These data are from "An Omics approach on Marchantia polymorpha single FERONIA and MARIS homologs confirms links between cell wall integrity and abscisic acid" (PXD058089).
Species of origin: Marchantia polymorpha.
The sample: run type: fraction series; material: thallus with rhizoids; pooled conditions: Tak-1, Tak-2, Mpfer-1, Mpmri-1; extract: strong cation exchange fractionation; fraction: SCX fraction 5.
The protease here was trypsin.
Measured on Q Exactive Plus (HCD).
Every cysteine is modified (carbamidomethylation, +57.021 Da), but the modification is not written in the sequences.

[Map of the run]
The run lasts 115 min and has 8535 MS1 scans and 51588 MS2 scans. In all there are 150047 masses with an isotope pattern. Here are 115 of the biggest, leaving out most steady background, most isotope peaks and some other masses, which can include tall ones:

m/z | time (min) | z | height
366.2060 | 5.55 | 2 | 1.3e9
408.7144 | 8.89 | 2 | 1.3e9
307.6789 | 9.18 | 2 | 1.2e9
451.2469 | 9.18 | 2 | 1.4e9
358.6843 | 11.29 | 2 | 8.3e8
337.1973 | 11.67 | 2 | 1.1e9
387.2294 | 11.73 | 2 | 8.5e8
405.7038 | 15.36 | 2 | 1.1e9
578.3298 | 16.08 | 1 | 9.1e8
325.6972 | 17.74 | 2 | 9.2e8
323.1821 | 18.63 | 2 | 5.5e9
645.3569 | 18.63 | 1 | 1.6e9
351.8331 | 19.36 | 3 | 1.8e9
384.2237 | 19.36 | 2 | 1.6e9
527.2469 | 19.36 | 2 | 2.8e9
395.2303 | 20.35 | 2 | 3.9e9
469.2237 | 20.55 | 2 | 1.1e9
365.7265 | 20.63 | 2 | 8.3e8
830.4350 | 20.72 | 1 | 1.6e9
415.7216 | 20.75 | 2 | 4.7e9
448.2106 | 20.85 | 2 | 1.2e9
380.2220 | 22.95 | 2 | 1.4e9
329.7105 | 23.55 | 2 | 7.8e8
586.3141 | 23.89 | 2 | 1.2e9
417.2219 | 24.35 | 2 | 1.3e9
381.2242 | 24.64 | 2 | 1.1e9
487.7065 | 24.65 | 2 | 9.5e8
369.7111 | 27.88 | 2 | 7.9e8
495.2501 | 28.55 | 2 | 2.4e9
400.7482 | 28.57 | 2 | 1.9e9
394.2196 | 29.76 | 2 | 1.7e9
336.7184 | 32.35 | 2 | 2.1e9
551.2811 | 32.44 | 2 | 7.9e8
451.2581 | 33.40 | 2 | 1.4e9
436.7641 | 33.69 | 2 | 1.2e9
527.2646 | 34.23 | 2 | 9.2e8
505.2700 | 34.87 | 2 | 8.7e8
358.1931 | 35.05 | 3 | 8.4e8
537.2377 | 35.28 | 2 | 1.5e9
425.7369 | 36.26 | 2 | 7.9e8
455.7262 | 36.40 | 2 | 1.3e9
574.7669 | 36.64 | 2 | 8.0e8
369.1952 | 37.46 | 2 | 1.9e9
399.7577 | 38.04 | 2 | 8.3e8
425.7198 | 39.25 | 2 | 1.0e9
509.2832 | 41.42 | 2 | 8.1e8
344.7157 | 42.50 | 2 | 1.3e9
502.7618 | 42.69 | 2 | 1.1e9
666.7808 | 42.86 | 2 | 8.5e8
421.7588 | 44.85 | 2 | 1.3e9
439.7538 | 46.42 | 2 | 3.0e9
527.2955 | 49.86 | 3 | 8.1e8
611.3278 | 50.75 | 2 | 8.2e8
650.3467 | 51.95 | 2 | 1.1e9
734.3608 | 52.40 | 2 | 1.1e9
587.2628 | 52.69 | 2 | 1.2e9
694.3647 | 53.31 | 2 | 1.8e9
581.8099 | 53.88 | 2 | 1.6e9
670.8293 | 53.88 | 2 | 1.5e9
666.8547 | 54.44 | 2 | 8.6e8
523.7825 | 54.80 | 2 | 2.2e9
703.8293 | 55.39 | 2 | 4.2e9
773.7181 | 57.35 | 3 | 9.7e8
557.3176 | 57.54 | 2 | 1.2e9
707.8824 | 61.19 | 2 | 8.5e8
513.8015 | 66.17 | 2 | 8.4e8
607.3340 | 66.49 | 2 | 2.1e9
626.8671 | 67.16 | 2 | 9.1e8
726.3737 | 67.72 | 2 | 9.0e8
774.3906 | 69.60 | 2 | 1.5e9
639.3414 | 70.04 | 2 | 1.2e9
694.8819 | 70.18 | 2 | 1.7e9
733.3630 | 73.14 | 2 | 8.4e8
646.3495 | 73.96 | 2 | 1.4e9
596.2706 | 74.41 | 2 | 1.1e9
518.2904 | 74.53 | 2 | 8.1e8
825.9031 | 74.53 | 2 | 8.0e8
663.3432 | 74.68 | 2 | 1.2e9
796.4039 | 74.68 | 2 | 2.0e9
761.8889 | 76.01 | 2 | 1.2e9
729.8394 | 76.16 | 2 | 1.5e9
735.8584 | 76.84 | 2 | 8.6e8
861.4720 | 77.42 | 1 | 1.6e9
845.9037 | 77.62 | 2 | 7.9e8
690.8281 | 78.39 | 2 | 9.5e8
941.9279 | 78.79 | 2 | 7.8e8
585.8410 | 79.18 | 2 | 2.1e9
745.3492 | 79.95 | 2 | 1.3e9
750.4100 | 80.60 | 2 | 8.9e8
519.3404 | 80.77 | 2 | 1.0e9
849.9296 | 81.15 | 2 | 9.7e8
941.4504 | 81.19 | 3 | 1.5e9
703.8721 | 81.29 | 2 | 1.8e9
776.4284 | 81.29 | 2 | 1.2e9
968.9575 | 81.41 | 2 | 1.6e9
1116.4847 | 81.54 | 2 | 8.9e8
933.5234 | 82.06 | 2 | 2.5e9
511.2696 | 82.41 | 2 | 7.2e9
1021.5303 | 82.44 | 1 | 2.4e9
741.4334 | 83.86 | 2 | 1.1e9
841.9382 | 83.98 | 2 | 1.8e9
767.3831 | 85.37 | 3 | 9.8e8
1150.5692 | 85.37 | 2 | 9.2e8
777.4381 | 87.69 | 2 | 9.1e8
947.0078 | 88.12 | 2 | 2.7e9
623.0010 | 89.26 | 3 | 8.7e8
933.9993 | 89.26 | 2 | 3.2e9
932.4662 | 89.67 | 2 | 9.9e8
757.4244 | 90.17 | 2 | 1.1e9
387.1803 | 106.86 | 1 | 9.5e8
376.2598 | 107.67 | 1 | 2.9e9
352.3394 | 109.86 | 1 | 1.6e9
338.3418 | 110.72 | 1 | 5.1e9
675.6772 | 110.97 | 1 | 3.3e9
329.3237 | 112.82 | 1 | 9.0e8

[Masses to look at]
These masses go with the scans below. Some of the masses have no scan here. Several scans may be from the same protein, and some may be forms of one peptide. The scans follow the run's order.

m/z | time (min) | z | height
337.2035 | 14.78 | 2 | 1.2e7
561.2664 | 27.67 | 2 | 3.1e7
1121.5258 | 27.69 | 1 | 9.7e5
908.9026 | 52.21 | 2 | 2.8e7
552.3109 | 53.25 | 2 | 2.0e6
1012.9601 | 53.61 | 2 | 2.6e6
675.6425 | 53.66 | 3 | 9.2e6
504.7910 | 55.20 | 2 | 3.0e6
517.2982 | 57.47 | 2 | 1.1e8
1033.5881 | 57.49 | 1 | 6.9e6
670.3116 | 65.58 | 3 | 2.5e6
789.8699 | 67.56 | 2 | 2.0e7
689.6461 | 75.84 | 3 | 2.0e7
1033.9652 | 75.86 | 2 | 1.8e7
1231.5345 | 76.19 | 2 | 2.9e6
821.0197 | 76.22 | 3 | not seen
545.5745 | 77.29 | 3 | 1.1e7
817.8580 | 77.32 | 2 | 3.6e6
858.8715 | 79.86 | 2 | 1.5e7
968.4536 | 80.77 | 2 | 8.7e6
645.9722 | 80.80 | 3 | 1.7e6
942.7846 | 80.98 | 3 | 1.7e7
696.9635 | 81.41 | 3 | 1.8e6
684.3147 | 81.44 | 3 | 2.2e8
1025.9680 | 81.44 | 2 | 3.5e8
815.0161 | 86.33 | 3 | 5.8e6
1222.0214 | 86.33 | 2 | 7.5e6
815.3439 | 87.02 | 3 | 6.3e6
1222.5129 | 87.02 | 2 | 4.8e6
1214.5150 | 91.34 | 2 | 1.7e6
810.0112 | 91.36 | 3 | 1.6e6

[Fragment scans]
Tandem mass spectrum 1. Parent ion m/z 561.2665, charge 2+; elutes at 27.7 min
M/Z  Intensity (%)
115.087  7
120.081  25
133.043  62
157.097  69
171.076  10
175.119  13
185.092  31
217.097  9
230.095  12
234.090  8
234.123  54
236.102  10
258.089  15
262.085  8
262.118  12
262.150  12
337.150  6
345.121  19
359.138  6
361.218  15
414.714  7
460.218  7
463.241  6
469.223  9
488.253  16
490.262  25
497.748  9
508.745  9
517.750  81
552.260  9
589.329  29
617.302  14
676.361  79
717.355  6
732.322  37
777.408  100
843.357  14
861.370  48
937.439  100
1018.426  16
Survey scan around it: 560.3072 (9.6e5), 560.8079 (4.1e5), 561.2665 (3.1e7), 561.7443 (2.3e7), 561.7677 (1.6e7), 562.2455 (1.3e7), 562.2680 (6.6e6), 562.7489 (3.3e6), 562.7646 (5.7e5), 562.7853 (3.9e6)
Marked peaks: 175.119 y1, 262.150 y2, 361.218 y3, 490.262 y4, 589.329 y5, 676.361 y6, 777.408 y7, 937.439 y8, 469.223 y8(2+), 517.750 y9(2+), 185.092 b2, 345.121 b3, 460.218 y8-H2O(2+), 508.745 y9-H2O(2+), 157.097 a2, 552.260 parent-H2O(2+), 230.095 int(PC-CO), 234.090 int(CT-CO), 258.089 int(PC), 262.085 int(CT), 359.138 int(PCT), 133.043 imm(C(cam))
Likeliest peptide: SPCTSVEVSR
How sure: very strong, 99%
Protein: Serine-threonine kinase receptor-associated protein (AXG93_868s1270, A0A176VK06)
Further peaks fit a co-eluting peptide: NFEDEANQR (2+), giving 262.118 b2, 488.253 y4, 617.302 y5, 732.322 y6, 861.370 y7

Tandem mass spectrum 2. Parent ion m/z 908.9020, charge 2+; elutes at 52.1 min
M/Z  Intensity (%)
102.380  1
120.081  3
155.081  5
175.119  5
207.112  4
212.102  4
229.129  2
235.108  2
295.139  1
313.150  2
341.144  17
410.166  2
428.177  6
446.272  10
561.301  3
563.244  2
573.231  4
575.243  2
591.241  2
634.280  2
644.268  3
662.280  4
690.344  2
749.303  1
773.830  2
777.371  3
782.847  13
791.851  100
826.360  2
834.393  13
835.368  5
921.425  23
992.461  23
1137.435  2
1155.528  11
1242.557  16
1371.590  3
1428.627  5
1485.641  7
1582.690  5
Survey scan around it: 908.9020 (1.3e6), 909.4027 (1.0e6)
Marked peaks: 175.119 y1, 446.272 y4, 561.301 y5, 690.344 y6, 777.371 y7, 834.393 y8, 921.425 y9, 992.461 y10, 1155.528 y11, 1242.557 y12, 1371.590 y13, 1428.627 y14, 1485.641 y15, 1582.690 y16, 791.851 y16(2+), 835.368 y17(2+), 235.108 b2, 575.243 b6, 662.280 b7, 782.847 y16-H2O(2+), 826.360 y17-H2O(2+), 644.268 b7-H2O, 207.112 a2, 634.280 a7, 155.081 int(PG), 212.102 int(PGG), 341.144 int(PGGE), 428.177 int(PGGES), 591.241 int(PGGESY), 120.081 imm(F)
Likeliest peptide: FSPGGESYASGSEDGTIR
How sure: very strong, 99%
Protein: Serine-threonine kinase receptor-associated protein (AXG93_868s1270, A0A176VK06)

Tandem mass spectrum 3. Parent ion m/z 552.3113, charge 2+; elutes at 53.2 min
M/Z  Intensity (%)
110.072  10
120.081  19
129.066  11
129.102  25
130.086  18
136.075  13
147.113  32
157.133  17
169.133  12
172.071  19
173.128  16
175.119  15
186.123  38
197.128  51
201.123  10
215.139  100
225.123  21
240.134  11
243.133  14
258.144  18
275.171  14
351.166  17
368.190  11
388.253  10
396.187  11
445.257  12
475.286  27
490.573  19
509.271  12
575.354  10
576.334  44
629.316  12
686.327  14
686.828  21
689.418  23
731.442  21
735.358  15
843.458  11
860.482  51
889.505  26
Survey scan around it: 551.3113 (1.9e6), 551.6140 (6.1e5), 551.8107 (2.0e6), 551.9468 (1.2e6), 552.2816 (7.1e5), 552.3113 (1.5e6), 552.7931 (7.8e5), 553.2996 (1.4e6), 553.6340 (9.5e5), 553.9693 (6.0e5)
Marked peaks: 147.113 y1, 275.171 y2, 388.253 y3, 475.286 y4, 576.334 y5, 689.418 y6, 860.482 y8, 243.133 b2, 129.102 y1-H2O, 130.086 y1-NH3, 258.144 y2-NH3, 843.458 y8-NH3, 225.123 b2-H2O, 396.187 b4-H2O, 509.271 b5-H2O, 215.139 a2, 172.071 int(GN), 173.128 int(SL-CO), 201.123 int(SL)
Likeliest peptide: EIGNLTSLQK picked at isotope +1
How sure: very strong, 99%
Protein: Uncharacterized protein (AXG93_3818s1270, A0A176VGT0)

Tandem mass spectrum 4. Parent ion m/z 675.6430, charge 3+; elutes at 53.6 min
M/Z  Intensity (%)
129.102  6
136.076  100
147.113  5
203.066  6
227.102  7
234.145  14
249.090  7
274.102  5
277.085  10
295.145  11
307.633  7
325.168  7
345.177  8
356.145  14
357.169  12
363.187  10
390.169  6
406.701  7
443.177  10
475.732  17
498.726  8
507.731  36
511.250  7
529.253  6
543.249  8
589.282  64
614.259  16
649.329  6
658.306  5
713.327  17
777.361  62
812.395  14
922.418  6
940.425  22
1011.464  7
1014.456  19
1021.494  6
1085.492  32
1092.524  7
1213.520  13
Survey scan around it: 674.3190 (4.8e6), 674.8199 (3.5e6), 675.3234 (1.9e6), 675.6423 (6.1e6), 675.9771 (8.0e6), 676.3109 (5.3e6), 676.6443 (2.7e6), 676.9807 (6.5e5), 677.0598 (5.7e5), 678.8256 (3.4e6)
Marked peaks: 147.113 y1, 234.145 y2, 363.187 y3, 589.282 y5, 295.145 y5(2+), 777.361 y7, 940.425 y8, 1011.464 y9, 1213.520 y11, 277.085 b2, 390.169 b3, 614.259 b5, 307.633 b5(2+), 713.327 b6, 357.169 b6(2+), 812.395 b7, 406.701 b7(2+), 1014.456 b9, 507.731 b9(2+), 1085.492 b10, 543.249 b10(2+), 129.102 y1-H2O, 345.177 y3-H2O, 658.306 y6-H2O, 922.418 y8-H2O, 649.329 b6-CH4SO, 498.726 b9-H2O(2+), 1021.494 b10-CH4SO, 249.090 a2, 203.066 int(SD), 227.102 int(PE), 274.102 int(SDA), 356.145 int(PEE), 443.177 int(SPEE), 136.076 imm(Y)
Likeliest peptide: M[+15.9949]ELSHVVSDAYTSPEESK
How sure: very strong, 99%
Protein: Tubby C-terminal domain-containing protein (AXG93_107s1010, A0A176WI07)

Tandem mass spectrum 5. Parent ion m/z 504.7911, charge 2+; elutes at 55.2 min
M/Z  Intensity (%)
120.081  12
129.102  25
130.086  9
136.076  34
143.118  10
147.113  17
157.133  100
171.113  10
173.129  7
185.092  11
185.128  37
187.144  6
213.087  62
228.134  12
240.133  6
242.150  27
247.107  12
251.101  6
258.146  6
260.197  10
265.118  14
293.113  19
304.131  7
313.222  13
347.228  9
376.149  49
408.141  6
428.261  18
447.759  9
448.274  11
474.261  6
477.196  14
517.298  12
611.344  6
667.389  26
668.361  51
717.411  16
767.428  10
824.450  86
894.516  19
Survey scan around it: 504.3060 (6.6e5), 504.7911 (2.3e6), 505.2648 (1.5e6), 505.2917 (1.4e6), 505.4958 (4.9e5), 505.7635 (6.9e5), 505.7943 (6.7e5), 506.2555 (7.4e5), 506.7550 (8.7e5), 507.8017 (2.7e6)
Marked peaks: none
Likeliest peptide: no peptide assigned

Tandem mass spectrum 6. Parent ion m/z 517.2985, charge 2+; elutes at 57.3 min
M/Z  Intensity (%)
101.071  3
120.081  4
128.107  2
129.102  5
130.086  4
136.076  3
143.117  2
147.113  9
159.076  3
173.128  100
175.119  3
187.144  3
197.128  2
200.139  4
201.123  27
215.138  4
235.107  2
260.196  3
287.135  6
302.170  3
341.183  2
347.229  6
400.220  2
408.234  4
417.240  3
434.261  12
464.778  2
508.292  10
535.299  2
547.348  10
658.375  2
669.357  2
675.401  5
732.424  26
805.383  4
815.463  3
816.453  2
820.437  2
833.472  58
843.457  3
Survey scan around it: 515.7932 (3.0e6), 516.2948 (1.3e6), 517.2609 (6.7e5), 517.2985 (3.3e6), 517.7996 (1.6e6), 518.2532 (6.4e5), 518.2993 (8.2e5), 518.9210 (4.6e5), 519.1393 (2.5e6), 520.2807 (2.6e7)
Marked peaks: 147.113 y1, 260.196 y2, 347.229 y3, 434.261 y4, 547.348 y5, 675.401 y6, 732.424 y7, 833.472 y8, 417.240 y8(2+), 201.123 b2, 302.170 b3, 129.102 y1-H2O, 130.086 y1-NH3, 658.375 y6-NH3, 815.463 y8-H2O, 816.453 y8-NH3, 408.234 y8-H2O(2+), 464.778 y9-H2O(2+), 341.183 b4-H2O, 669.357 b7-H2O, 173.128 a2, 508.292 parent-H2O(2+), 159.076 int(TG), 187.144 int(LT-CO), 197.128 int(LT-H2O), 215.138 int(LT), 287.135 int(TGQ), 400.220 int(LTGQ), 101.071 imm(Q)
Likeliest peptide: SLTGQLSSLK
How sure: very strong, 99%
Protein: FAS1 domain-containing protein (AXG93_3228s1170, A0A176WH83)

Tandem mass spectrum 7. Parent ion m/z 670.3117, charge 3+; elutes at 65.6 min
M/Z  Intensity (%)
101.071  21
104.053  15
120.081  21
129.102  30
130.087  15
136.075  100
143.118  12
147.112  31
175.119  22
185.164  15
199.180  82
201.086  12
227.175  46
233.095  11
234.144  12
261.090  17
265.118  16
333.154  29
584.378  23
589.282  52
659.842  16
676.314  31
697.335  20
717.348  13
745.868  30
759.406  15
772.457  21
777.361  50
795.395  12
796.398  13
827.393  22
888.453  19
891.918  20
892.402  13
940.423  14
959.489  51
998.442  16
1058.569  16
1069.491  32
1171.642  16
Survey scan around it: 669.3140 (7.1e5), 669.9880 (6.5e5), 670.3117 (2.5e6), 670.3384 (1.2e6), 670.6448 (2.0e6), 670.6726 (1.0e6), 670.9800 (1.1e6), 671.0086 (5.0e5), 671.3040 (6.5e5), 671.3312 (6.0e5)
Against scan 4, the neutral mass is about 15.99 Da lighter. Shared peaks include scan 4's y1, y2, y5, y7 and y8. Shifted by that mass: that scan's b2 to 261.090, b6 to 697.335, b7 to 796.398, b10 to 1069.491.
Marked peaks: 147.112 y1, 234.144 y2, 589.282 y5, 676.314 y6, 777.361 y7, 940.423 y8, 261.090 b2, 697.335 b6, 796.398 b7, 1069.491 b10, 129.102 y1-H2O, 130.087 y1-NH3, 233.095 a2, 265.118 int(YT), 104.053 imm(M), 136.075 imm(Y)
Likeliest peptide: MELSHVVSDAYTSPEESK
How sure: very strong, 99%
Protein: Tubby C-terminal domain-containing protein (AXG93_107s1010, A0A176WI07)

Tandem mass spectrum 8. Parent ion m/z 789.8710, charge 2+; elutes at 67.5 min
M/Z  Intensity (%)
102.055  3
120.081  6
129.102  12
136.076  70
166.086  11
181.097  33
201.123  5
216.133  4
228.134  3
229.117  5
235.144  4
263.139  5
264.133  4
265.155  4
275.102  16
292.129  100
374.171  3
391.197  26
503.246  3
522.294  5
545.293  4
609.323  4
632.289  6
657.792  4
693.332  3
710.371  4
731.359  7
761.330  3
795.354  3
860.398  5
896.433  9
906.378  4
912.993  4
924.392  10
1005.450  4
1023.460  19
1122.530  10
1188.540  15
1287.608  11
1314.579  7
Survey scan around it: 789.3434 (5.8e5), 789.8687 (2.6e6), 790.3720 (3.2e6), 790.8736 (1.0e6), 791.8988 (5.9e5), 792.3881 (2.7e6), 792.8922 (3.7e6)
Marked peaks: 166.086 y1, 265.155 y2, 522.294 y4, 609.323 y5, 710.371 y6, 896.433 y8, 1188.540 y10, 1287.608 y11, 292.129 b2, 391.197 b3, 1314.579 b11, 657.792 b11(2+), 275.102 b2-NH3, 374.171 b3-NH3, 264.133 a2, 201.123 int(EV-CO), 216.133 int(SK), 228.134 int(QV), 229.117 int(EV), 235.144 int(VY-CO), 263.139 int(VY), 102.055 imm(E), 120.081 imm(F), 136.076 imm(Y)
Likeliest peptide: YQVYEGETSKEVF
How sure: very strong, 99%
Protein: Tubby C-terminal domain-containing protein (AXG93_107s1010, A0A176WI07)

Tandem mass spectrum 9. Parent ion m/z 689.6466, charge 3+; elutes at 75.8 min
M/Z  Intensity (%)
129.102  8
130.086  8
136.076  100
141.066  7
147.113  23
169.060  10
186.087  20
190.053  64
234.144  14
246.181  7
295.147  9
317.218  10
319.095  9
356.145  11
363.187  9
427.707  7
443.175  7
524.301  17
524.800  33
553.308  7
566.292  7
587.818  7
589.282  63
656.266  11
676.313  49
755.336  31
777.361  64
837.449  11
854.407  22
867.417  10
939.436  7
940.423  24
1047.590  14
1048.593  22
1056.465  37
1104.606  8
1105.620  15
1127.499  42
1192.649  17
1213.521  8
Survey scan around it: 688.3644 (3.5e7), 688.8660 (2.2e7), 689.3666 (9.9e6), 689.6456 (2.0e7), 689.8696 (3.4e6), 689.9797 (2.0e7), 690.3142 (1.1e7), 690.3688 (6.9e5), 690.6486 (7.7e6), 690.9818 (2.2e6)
Against scan 4, this peptide measures about 42.01 Da heavier. Recurring here: scan 4's y1, y2, y3, y5, y5(2+), y7, y8 and y11. Moved by the same mass, divided by the ion's charge: scan 4's b2 to 319.095, b5 to 656.266, b6 to 755.336, b7 to 854.407, b7(2+) to 427.707.
Marked peaks: 147.113 y1, 234.144 y2, 363.187 y3, 589.282 y5, 295.147 y5(2+), 676.313 y6, 777.361 y7, 940.423 y8, 1213.521 y11, 939.436 y17(2+), 190.053 b1, 319.095 b2, 656.266 b5, 755.336 b6, 854.407 b7, 427.707 b7(2+), 1056.465 b9, 1127.499 b10, 129.102 y1-H2O, 130.086 y1-NH3, 356.145 int(PEE), 443.175 int(SPEE), 136.076 imm(Y)
Likeliest peptide: [+42.0106]-M[+15.9949]ELSHVVSDAYTSPEESK
How sure: very strong, 99%
Protein: Tubby C-terminal domain-containing protein (AXG93_107s1010, A0A176WI07)

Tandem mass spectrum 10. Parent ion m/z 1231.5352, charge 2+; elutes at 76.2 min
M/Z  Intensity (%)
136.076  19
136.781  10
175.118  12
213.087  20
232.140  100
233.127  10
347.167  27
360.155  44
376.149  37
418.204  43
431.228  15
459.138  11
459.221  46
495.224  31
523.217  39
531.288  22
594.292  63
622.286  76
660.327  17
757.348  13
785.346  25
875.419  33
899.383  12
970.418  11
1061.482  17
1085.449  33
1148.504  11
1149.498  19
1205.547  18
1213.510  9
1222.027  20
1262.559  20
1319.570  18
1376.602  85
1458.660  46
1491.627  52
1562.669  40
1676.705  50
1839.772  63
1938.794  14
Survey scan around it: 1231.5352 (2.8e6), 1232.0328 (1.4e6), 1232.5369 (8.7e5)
Marked peaks: 175.118 y1, 232.140 y2, 347.167 y3, 418.204 y4, 531.288 y5, 660.327 y6, 875.419 y8, 1061.482 y10, 1148.504 y11, 1205.547 y12, 1262.559 y13, 1319.570 y14, 1376.602 y15, 1491.627 y16, 1562.669 y17, 1676.705 y18, 1839.772 y19, 1149.498 y23(2+), 376.149 b3, 523.217 b4, 622.286 b5, 785.346 b6, 899.383 b7, 970.418 b8, 1085.449 b9, 233.127 a2, 495.224 a4, 594.292 a5, 757.348 a6, 1222.027 parent-H2O(2+), 213.087 int(PD), 360.155 int(PDF), 459.221 int(PDFV), 136.076 imm(Y)
Likeliest peptide: YPDFVYNADGGGGSGESQELADGR picked at isotope +1
How sure: very strong, 99%
Protein: Uncharacterized protein (AXG93_2615s1110, A0A176WFE9)

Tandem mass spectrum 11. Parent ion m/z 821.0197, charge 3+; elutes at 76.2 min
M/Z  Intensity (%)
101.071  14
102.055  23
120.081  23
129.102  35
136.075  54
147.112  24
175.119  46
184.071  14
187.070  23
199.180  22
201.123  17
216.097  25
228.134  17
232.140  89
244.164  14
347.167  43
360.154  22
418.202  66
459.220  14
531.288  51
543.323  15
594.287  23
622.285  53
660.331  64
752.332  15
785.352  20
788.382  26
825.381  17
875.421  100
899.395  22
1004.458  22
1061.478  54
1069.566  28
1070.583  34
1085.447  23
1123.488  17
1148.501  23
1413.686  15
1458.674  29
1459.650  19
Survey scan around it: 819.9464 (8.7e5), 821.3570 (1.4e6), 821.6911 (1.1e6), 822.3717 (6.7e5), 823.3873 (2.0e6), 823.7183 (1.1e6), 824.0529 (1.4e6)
Marked peaks: 175.119 y1, 232.140 y2, 347.167 y3, 418.202 y4, 531.288 y5, 660.331 y6, 788.382 y7, 875.421 y8, 1004.458 y9, 1061.478 y10, 1148.501 y11, 622.285 b5, 785.352 b6, 899.395 b7, 1085.447 b9, 594.287 a5, 187.070 int(AD), 216.097 int(SQ), 360.154 int(PDF), 459.220 int(PDFV), 101.071 imm(Q), 102.055 imm(E), 120.081 imm(F), 136.075 imm(Y)
Likeliest peptide: YPDFVYNADGGGGSGESQELADGR
How sure: very strong, 99%
Protein: Uncharacterized protein (AXG93_2615s1110, A0A176WFE9)

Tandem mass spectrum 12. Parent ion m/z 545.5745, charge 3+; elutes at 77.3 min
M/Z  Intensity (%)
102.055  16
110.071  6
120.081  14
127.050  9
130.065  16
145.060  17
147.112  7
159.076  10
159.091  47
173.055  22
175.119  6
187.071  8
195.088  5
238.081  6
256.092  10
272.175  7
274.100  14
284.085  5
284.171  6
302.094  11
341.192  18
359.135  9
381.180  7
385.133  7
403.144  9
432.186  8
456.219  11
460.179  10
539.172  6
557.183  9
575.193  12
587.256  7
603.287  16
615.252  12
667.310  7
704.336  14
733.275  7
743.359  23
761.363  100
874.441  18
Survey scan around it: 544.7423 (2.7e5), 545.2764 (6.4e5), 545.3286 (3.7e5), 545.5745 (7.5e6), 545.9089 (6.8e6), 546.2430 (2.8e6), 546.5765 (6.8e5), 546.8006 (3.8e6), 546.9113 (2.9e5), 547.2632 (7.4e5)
Marked peaks: 147.112 y1, 284.171 y2, 341.192 y3, 456.219 y4, 603.287 y5, 704.336 y6, 761.363 y7, 381.180 y7(2+), 874.441 y8, 667.310 y12(2+), 173.055 b2, 302.094 b3, 403.144 b4, 575.193 b6, 284.085 b3-H2O, 385.133 b4-H2O, 557.183 b6-H2O, 145.060 a2, 274.100 a3, 159.076 int(TG), 187.071 int(GE), 195.088 int(GH), 359.135 int(GDW), 460.179 int(TGDW), 102.055 imm(E), 110.071 imm(H), 120.081 imm(F), 159.091 imm(W)
Likeliest peptide: N[+0.9840]GETGDWIGTFDGHK
How sure: very strong, 98%
Protein: Serine-threonine kinase receptor-associated protein (AXG93_868s1270, A0A176VK06)

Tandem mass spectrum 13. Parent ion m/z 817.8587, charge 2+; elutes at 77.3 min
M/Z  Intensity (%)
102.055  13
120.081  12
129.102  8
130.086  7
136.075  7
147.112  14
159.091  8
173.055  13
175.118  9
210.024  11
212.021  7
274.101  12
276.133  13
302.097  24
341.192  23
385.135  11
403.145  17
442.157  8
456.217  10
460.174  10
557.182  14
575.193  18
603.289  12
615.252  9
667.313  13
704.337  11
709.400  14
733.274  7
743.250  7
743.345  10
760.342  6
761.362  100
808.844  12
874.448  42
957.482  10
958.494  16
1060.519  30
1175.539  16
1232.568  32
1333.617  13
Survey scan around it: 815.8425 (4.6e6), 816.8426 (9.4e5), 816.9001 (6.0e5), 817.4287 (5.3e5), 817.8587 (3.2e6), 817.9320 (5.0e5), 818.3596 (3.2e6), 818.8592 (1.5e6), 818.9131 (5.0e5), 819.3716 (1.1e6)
Same neutral mass as scan 12, in a different charge state and at about the same time. Shared peaks include scan 12's y1, y3, y4, y5, y6, y7, y8 and y12(2+).
Marked peaks: 147.112 y1, 341.192 y3, 456.217 y4, 603.289 y5, 704.337 y6, 761.362 y7, 874.448 y8, 1060.519 y9, 1175.539 y10, 1232.568 y11, 1333.617 y12, 667.313 y12(2+), 760.342 y14(2+), 173.055 b2, 302.097 b3, 403.145 b4, 575.193 b6, 129.102 y1-H2O, 130.086 y1-NH3, 743.345 y7-H2O, 385.135 b4-H2O, 442.157 b5-H2O, 557.182 b6-H2O, 274.101 a3, 808.844 parent-H2O(2+), 102.055 imm(E), 120.081 imm(F), 159.091 imm(W)
Likeliest peptide: N[+0.9840]GETGDWIGTFDGHK
How sure: very strong, 99%
Protein: Serine-threonine kinase receptor-associated protein (AXG93_868s1270, A0A176VK06)

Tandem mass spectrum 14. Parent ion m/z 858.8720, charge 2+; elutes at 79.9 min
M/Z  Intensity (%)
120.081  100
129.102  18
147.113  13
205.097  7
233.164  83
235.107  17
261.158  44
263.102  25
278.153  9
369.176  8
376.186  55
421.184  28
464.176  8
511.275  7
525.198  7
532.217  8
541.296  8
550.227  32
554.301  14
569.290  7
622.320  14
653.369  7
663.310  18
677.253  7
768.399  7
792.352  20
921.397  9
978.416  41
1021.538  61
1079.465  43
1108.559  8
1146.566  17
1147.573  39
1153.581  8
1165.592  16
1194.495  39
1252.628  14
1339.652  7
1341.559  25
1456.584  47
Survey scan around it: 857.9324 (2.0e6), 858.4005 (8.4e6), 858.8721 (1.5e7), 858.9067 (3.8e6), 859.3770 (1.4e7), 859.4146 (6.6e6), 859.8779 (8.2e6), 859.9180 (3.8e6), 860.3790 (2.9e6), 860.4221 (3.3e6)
Marked peaks: 147.113 y1, 421.184 y3, 550.227 y4, 663.310 y5, 792.352 y6, 921.397 y7, 978.416 y8, 1079.465 y9, 1194.495 y10, 1341.559 y11, 261.158 b2, 376.186 b3, 1456.584 b12, 129.102 y1-H2O, 532.217 y4-H2O, 233.164 a2, 235.107 int(FD-CO), 263.102 int(FD), 525.198 int(FDFD), 120.081 imm(F)
Likeliest peptide: LFDFDTGEEIECNK
How sure: very strong, 99%
Protein: Serine-threonine kinase receptor-associated protein (AXG93_868s1270, A0A176VK06)

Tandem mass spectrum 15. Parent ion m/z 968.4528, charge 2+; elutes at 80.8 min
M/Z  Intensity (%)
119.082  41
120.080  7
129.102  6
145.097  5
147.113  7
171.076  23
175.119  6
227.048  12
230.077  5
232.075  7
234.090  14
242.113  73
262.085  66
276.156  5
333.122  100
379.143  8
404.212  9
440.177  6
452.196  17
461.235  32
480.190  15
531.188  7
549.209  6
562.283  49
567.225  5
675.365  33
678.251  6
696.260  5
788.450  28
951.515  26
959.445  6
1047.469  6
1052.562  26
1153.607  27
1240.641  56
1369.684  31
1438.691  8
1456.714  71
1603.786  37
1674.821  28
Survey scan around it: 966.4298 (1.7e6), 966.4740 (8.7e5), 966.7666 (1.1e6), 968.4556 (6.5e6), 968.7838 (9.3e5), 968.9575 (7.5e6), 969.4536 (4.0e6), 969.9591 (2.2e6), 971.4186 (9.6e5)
Marked peaks: 147.113 y1, 276.156 y2, 404.212 y4, 461.235 y5, 562.283 y6, 675.365 y7, 788.450 y8, 951.515 y9, 1052.562 y10, 1153.607 y11, 1240.641 y12, 1369.684 y13, 1456.714 y14, 1603.786 y15, 1674.821 y16, 262.085 b2, 333.122 b3, 480.190 b4, 567.225 b5, 696.260 b6, 129.102 y1-H2O, 549.209 b5-H2O, 678.251 b6-H2O, 234.090 a2, 452.196 a4, 959.445 parent-H2O(2+), 232.075 int(CA), 379.143 int(CAF), 120.080 imm(F)
Likeliest peptide: TCAFSESTTYLLTGGAEK
How sure: very strong, 99%
Protein: Serine-threonine kinase receptor-associated protein (AXG93_868s1270, A0A176VK06)

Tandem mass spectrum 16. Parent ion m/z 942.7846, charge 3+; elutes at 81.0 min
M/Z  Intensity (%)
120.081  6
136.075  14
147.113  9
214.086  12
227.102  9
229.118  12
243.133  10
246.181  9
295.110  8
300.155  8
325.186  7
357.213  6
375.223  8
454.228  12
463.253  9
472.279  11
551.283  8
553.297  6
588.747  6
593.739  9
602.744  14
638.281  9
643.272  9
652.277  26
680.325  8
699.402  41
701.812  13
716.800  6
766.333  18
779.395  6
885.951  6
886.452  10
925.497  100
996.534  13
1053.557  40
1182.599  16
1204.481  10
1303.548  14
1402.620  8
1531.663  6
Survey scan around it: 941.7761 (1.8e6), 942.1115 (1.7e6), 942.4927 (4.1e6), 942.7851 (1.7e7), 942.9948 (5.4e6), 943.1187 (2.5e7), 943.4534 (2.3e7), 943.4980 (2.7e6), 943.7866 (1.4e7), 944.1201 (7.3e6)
Marked peaks: 147.113 y1, 246.181 y2, 375.223 y3, 699.402 y6, 925.497 y8, 463.253 y8(2+), 996.534 y9, 1053.557 y10, 1182.599 y11, 295.110 b2, 1204.481 b10, 602.744 b10(2+), 1303.548 b11, 652.277 b11(2+), 1402.620 b12, 701.812 b12(2+), 1531.663 b13, 766.333 b13(2+), 357.213 y3-H2O, 593.739 b10-H2O(2+), 643.272 b11-H2O(2+), 227.102 int(PE), 229.118 int(VE), 243.133 int(EL), 300.155 int(LEG), 325.186 int(PNI), 454.228 int(EPNI), 551.283 int(PEPNI), 553.297 int(PNIEV), 680.325 int(PEPNIE), 120.081 imm(F), 136.075 imm(Y)
Likeliest peptide: FM[+15.9949]SDGKEETYVVELEGAPEPNIEVK
How sure: very strong, 99%
Protein: Tubby C-terminal domain-containing protein (AXG93_107s1010, A0A176WI07)

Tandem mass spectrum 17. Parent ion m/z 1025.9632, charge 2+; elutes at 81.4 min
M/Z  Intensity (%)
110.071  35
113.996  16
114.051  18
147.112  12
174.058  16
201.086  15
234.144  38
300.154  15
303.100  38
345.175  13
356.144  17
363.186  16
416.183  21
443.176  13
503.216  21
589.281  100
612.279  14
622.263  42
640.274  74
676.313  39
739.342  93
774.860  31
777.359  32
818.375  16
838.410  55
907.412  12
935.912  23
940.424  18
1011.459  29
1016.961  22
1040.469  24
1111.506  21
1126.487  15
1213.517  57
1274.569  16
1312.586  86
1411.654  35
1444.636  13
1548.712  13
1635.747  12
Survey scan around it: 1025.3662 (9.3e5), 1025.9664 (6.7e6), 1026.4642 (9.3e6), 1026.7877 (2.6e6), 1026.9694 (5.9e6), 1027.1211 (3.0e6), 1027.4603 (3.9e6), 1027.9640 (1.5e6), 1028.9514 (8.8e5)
Relative to scan 9, the neutral mass is about 16.01 Da lighter. Recurring here: scan 9's y1, y2, y3, y5, y6, y7, y8 and y11. Shifted by that mass: that scan's b5 to 640.274, b6 to 739.342, b7 to 838.410, b9 to 1040.469, b10 to 1111.506.
Marked peaks: 147.112 y1, 234.144 y2, 363.186 y3, 589.281 y5, 676.313 y6, 777.359 y7, 940.424 y8, 1011.459 y9, 1126.487 y10, 1213.517 y11, 1312.586 y12, 1411.654 y13, 1548.712 y14, 774.860 y14(2+), 1635.747 y15, 818.375 y15(2+), 174.058 b1, 303.100 b2, 416.183 b3, 503.216 b4, 640.274 b5, 739.342 b6, 838.410 b7, 1040.469 b9, 1111.506 b10, 1274.569 b11, 345.175 y3-H2O, 622.263 b5-H2O, 1444.636 b13-H2O, 612.279 a5, 1016.961 parent-H2O(2+), 356.144 int(PEE), 443.176 int(SPEE), 110.071 imm(H)
Likeliest peptide: [+42.0106]-MELSHVVSDAYTSPEESK
How sure: very strong, 99%
Protein: Tubby C-terminal domain-containing protein (AXG93_107s1010, A0A176WI07)

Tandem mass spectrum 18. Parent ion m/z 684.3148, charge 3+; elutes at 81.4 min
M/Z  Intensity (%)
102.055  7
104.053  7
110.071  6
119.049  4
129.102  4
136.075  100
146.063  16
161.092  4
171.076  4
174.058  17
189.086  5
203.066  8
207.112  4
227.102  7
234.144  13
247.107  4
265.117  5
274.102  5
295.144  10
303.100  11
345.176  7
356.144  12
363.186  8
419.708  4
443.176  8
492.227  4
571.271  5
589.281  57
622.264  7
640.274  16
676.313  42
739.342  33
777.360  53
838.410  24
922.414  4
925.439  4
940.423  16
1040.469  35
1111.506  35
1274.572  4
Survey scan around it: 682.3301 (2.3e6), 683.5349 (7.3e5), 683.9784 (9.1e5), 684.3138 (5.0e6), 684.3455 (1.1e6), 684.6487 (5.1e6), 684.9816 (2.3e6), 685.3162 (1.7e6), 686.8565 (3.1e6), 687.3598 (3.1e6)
The same neutral mass as scan 17, in a different charge state and at about the same time. Shared peaks include scan 17's b10, b11, y2, y3, y5, y6, y7 and y8.
Marked peaks: 234.144 y2, 363.186 y3, 492.227 y4, 589.281 y5, 295.144 y5(2+), 676.313 y6, 777.360 y7, 940.423 y8, 174.058 b1, 303.100 b2, 640.274 b5, 739.342 b6, 838.410 b7, 419.708 b7(2+), 925.439 b8, 1040.469 b9, 1111.506 b10, 1274.572 b11, 129.102 y1-H2O, 345.176 y3-H2O, 571.271 y5-H2O, 922.414 y8-H2O, 622.264 b5-H2O, 146.063 a1, 161.092 int(TS-CO), 171.076 int(TS-H2O), 189.086 int(TS), 203.066 int(SD), 227.102 int(PE), 247.107 int(YT-H2O), 265.117 int(YT), 274.102 int(SDA), 356.144 int(PEE), 443.176 int(SPEE), 102.055 imm(E), 104.053 imm(M), 110.071 imm(H), 136.075 imm(Y)
Likeliest peptide: [+42.0106]-MELSHVVSDAYTSPEESK
How sure: very strong, 99%
Protein: Tubby C-terminal domain-containing protein (AXG93_107s1010, A0A176WI07)

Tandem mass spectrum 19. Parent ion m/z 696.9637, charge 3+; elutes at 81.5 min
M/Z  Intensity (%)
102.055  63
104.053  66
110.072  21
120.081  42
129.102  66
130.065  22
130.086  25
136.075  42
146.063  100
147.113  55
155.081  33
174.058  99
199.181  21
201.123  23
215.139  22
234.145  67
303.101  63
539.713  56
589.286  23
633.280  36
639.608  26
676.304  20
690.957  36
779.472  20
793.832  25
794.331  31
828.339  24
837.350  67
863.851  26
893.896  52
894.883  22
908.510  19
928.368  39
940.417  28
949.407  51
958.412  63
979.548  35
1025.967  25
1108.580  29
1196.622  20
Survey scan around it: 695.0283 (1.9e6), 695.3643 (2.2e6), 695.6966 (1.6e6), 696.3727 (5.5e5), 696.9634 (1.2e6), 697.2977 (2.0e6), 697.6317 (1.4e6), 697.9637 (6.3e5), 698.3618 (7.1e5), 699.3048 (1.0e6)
Marked peaks: 147.113 y1, 234.145 y2, 589.286 y5, 676.304 y6, 940.417 y8, 539.713 b9(2+), 863.851 b15(2+), 928.368 b16(2+), 129.102 y1-H2O, 130.086 y1-NH3, 690.957 parent-H2O(3+), 102.055 imm(E), 104.053 imm(M), 110.072 imm(H), 136.075 imm(Y)
Likeliest peptide: MELSHVVS[+79.9663]DAYTSPEESK
How sure: very weak, 35%
Not ruled out: MELS[+79.9663]HVVSDAYTSPEESK [very weak, 20%]
Localization is not certain.
Protein: Tubby C-terminal domain-containing protein (AXG93_107s1010, A0A176WI07), if the peptide is right

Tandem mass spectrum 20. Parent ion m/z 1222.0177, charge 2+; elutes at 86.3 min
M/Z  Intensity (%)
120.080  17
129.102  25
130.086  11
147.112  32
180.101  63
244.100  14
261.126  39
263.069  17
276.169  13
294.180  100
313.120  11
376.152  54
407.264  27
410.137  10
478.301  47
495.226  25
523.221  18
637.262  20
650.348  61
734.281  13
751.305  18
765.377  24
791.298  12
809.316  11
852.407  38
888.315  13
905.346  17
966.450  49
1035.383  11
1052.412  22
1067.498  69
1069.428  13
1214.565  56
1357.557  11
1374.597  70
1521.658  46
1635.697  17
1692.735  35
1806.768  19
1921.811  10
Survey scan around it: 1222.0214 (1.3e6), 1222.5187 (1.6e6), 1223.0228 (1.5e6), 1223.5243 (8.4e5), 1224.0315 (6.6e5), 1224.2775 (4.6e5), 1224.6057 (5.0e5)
Marked peaks: 147.112 y1, 294.180 y2, 407.264 y3, 478.301 y4, 650.348 y6, 765.377 y7, 852.407 y8, 966.450 y9, 1067.498 y10, 1214.565 y11, 1374.597 y12, 1521.658 y13, 1635.697 y14, 1692.735 y15, 1806.768 y16, 261.126 b2, 376.152 b3, 523.221 b4, 637.262 b5, 751.305 b6, 1069.428 b9, 129.102 y1-H2O, 130.086 y1-NH3, 276.169 y2-H2O, 1357.557 y12-NH3, 734.281 b6-NH3, 791.298 b7-NH3, 905.346 b8-NH3, 1052.412 b9-NH3, 495.226 a4, 263.069 int(M[+15.9949]D), 410.137 int(M[+15.9949]DF), 120.080 imm(F)
Likeliest peptide: LM[+15.9949]DFNNGNFCFTNSDGDAIFK
How sure: very strong, 99%
Protein: Tubby C-terminal domain-containing protein (AXG93_107s1010, A0A176WI07)

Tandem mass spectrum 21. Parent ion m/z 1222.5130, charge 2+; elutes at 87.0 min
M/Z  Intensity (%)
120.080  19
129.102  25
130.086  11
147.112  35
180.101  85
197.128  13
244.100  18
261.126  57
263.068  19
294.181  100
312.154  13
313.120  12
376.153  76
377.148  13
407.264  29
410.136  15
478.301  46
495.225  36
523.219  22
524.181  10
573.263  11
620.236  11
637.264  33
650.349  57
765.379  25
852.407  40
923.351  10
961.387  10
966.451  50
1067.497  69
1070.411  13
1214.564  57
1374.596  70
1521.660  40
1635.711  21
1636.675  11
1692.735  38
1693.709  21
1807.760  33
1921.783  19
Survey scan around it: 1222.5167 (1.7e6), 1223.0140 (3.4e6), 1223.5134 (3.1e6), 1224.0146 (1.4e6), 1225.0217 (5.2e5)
Compared with scan 20, this peptide measures about 0.99 Da heavier. Shared peaks include scan 20's y8, y9, y10, y11, y12, y13, y14 and y15. Moved by the same mass: that scan's b9 to 1070.411, y16 to 1807.760.
Marked peaks: 147.112 y1, 294.181 y2, 407.264 y3, 478.301 y4, 650.349 y6, 765.379 y7, 852.407 y8, 966.451 y9, 1067.497 y10, 1214.564 y11, 1374.596 y12, 1521.660 y13, 1635.711 y14, 1692.735 y15, 1807.760 y16, 1921.783 y17, 261.126 b2, 376.153 b3, 523.219 b4, 637.264 b5, 923.351 b8, 1070.411 b9, 129.102 y1-H2O, 130.086 y1-NH3, 197.128 b2-CH4SO, 312.154 b3-CH4SO, 573.263 b5-CH4SO, 620.236 b5-NH3, 495.225 a4, 263.068 int(M[+15.9949]D), 410.136 int(M[+15.9949]DF), 524.181 int(M[+15.9949]DFN), 120.080 imm(F)
Likeliest peptide: LM[+15.9949]DFNN[+0.9840]GNFCFTNSDGDAIFK
How sure: moderate, 75%
Not ruled out: LM[+15.9949]DFNNGN[+0.9840]FCFTNSDGDAIFK [very weak, 20%]
Localization is not certain.
Protein: Tubby C-terminal domain-containing protein (AXG93_107s1010, A0A176WI07)

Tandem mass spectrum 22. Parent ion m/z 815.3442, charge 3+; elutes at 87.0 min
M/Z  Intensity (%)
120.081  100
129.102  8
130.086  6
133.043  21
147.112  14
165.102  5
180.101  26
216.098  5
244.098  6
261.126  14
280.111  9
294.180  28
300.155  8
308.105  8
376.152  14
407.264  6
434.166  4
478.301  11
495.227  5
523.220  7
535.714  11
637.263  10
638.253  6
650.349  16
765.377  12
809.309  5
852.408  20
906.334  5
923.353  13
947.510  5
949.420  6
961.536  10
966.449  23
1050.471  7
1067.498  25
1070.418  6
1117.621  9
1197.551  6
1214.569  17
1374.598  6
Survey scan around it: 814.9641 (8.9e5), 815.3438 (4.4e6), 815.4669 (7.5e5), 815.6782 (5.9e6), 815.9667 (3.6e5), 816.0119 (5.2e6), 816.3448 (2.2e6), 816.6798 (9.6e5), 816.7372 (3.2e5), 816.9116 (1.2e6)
Compared with scan 20, this peptide measures about 0.99 Da heavier. Recurring here: scan 20's y4, y6, y7, y8, y9, y10, y11 and y12. Moved by the same mass: that scan's b9 to 1070.418.
Marked peaks: 147.112 y1, 294.180 y2, 407.264 y3, 478.301 y4, 650.349 y6, 765.377 y7, 852.408 y8, 966.449 y9, 1067.498 y10, 1214.569 y11, 1374.598 y12, 261.126 b2, 376.152 b3, 523.220 b4, 637.263 b5, 809.309 b7, 923.353 b8, 1070.418 b9, 129.102 y1-H2O, 130.086 y1-NH3, 949.420 y9-NH3, 1050.471 y10-NH3, 906.334 b8-NH3, 495.227 a4, 216.098 int(TN), 280.111 int(FC-CO), 300.155 int(DAI), 308.105 int(FC), 434.166 int(FNN[+0.9840]G), 120.081 imm(F), 133.043 imm(C(cam))
Likeliest peptide: LM[+15.9949]DFNN[+0.9840]GNFCFTNSDGDAIFK
How sure: strong, 85%
Not ruled out: LM[+15.9949]DFN[+0.9840]NGNFCFTNSDGDAIFK [very weak, 10%]
Localization is not certain.
Protein: Tubby C-terminal domain-containing protein (AXG93_107s1010, A0A176WI07)

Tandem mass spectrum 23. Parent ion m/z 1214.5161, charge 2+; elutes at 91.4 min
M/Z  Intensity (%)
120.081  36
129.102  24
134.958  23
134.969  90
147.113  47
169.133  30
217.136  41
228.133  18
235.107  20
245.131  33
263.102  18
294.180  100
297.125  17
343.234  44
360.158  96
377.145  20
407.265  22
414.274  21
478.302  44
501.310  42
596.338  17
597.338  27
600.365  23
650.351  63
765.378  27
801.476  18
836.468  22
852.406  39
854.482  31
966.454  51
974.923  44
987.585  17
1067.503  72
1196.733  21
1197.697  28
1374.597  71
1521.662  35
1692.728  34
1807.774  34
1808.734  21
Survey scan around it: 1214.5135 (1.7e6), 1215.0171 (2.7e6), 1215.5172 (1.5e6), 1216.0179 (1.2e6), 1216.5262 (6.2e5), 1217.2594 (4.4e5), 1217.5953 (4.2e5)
Compared with scan 22, this peptide measures about 15.99 Da lighter. Recurring here: scan 22's y3, y4, y6, y7, y8, y9, y10 and y12. Shifted by that mass: that scan's b2 to 245.131, b3 to 360.158.
Marked peaks: 147.113 y1, 294.180 y2, 407.265 y3, 478.302 y4, 650.351 y6, 765.378 y7, 852.406 y8, 966.454 y9, 1067.503 y10, 1374.597 y12, 1521.662 y13, 1692.728 y15, 1807.774 y16, 245.131 b2, 360.158 b3, 129.102 y1-H2O, 217.136 a2, 235.107 int(DF-CO), 263.102 int(DF), 377.145 int(DFN), 120.081 imm(F)
Likeliest peptide: LMDFNN[+0.9840]GNFCFTNSDGDAIFK
How sure: strong, 90%
Not ruled out: LMDFN[+0.9840]NGNFCFTNSDGDAIFK [very weak, 5%]
Localization is not certain.
Protein: Tubby C-terminal domain-containing protein (AXG93_107s1010, A0A176WI07)

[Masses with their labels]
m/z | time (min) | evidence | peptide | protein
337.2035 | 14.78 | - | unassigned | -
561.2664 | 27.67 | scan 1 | SPCTSVEVSR | Serine-threonine kinase receptor-associated protein (A0A176VK06)
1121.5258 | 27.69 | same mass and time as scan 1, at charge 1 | SPCTSVEVSR | Serine-threonine kinase receptor-associated protein (A0A176VK06)
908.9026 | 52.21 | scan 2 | FSPGGESYASGSEDGTIR | Serine-threonine kinase receptor-associated protein (A0A176VK06)
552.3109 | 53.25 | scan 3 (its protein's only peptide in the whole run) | EIGNLTSLQK picked at isotope +1 | Uncharacterized protein (A0A176VGT0) (rests on one peptide)
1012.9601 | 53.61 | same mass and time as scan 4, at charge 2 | M[+15.9949]ELSHVVSDAYTSPEESK | Tubby C-terminal domain-containing protein (A0A176WI07)
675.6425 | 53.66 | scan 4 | M[+15.9949]ELSHVVSDAYTSPEESK | Tubby C-terminal domain-containing protein (A0A176WI07)
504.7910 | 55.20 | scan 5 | unassigned | -
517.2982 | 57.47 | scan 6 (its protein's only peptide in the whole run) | SLTGQLSSLK | FAS1 domain-containing protein (A0A176WH83) (rests on one peptide)
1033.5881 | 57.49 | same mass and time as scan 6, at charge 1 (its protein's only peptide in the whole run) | SLTGQLSSLK | FAS1 domain-containing protein (A0A176WH83) (rests on one peptide)
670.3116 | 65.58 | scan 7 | MELSHVVSDAYTSPEESK | Tubby C-terminal domain-containing protein (A0A176WI07)
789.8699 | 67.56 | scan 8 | YQVYEGETSKEVF | Tubby C-terminal domain-containing protein (A0A176WI07)
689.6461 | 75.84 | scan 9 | [+42.0106]-M[+15.9949]ELSHVVSDAYTSPEESK | Tubby C-terminal domain-containing protein (A0A176WI07)
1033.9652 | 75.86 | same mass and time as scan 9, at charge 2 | [+42.0106]-M[+15.9949]ELSHVVSDAYTSPEESK | Tubby C-terminal domain-containing protein (A0A176WI07)
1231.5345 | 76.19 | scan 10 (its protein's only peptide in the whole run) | YPDFVYNADGGGGSGESQELADGR picked at isotope +1 | Uncharacterized protein (A0A176WFE9) (rests on one peptide)
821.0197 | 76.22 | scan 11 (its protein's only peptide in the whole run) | YPDFVYNADGGGGSGESQELADGR | Uncharacterized protein (A0A176WFE9) (rests on one peptide)
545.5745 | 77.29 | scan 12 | N[+0.9840]GETGDWIGTFDGHK | Serine-threonine kinase receptor-associated protein (A0A176VK06)
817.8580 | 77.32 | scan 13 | N[+0.9840]GETGDWIGTFDGHK | Serine-threonine kinase receptor-associated protein (A0A176VK06)
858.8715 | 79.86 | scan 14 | LFDFDTGEEIECNK | Serine-threonine kinase receptor-associated protein (A0A176VK06)
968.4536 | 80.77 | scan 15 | TCAFSESTTYLLTGGAEK | Serine-threonine kinase receptor-associated protein (A0A176VK06)
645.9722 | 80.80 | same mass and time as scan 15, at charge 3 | TCAFSESTTYLLTGGAEK | Serine-threonine kinase receptor-associated protein (A0A176VK06)
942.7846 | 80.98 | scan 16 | FM[+15.9949]SDGKEETYVVELEGAPEPNIEVK | Tubby C-terminal domain-containing protein (A0A176WI07)
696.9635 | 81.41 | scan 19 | MELSHVVS[+79.9663]DAYTSPEESK (only a guess) | Tubby C-terminal domain-containing protein (A0A176WI07), if the peptide is right
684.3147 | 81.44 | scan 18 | [+42.0106]-MELSHVVSDAYTSPEESK | Tubby C-terminal domain-containing protein (A0A176WI07)
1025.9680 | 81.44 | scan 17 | [+42.0106]-MELSHVVSDAYTSPEESK | Tubby C-terminal domain-containing protein (A0A176WI07)
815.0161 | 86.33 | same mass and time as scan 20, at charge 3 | LM[+15.9949]DFNNGNFCFTNSDGDAIFK | Tubby C-terminal domain-containing protein (A0A176WI07)
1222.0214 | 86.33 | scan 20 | LM[+15.9949]DFNNGNFCFTNSDGDAIFK | Tubby C-terminal domain-containing protein (A0A176WI07)
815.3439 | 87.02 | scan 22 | LM[+15.9949]DFNN[+0.9840]GNFCFTNSDGDAIFK (site uncertain) | Tubby C-terminal domain-containing protein (A0A176WI07)
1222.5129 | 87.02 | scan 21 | LM[+15.9949]DFNN[+0.9840]GNFCFTNSDGDAIFK (site uncertain) | Tubby C-terminal domain-containing protein (A0A176WI07)
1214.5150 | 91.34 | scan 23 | LMDFNN[+0.9840]GNFCFTNSDGDAIFK (site uncertain) | Tubby C-terminal domain-containing protein (A0A176WI07)
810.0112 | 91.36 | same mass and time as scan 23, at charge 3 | LMDFNN[+0.9840]GNFCFTNSDGDAIFK (site uncertain) | Tubby C-terminal domain-containing protein (A0A176WI07)

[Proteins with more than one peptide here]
- Scans 1, 2, 12, 13, 14 and 15: 5 peptides of Serine-threonine kinase receptor-associated protein (AXG93_868s1270, A0A176VK06). These scans cover residues 47-61, 107-124, 188-197, 253-266 and 277-294 of its 342 residues.
- Scans 4, 7, 8, 9, 16, 17, 18, 20, 21, 22 and 23: 4 peptides of Tubby C-terminal domain-containing protein (AXG93_107s1010, A0A176WI07). These scans cover residues 133-150, 157-177, 213-225 and 231-255 of its 334 residues. Scan 19 may belong here too.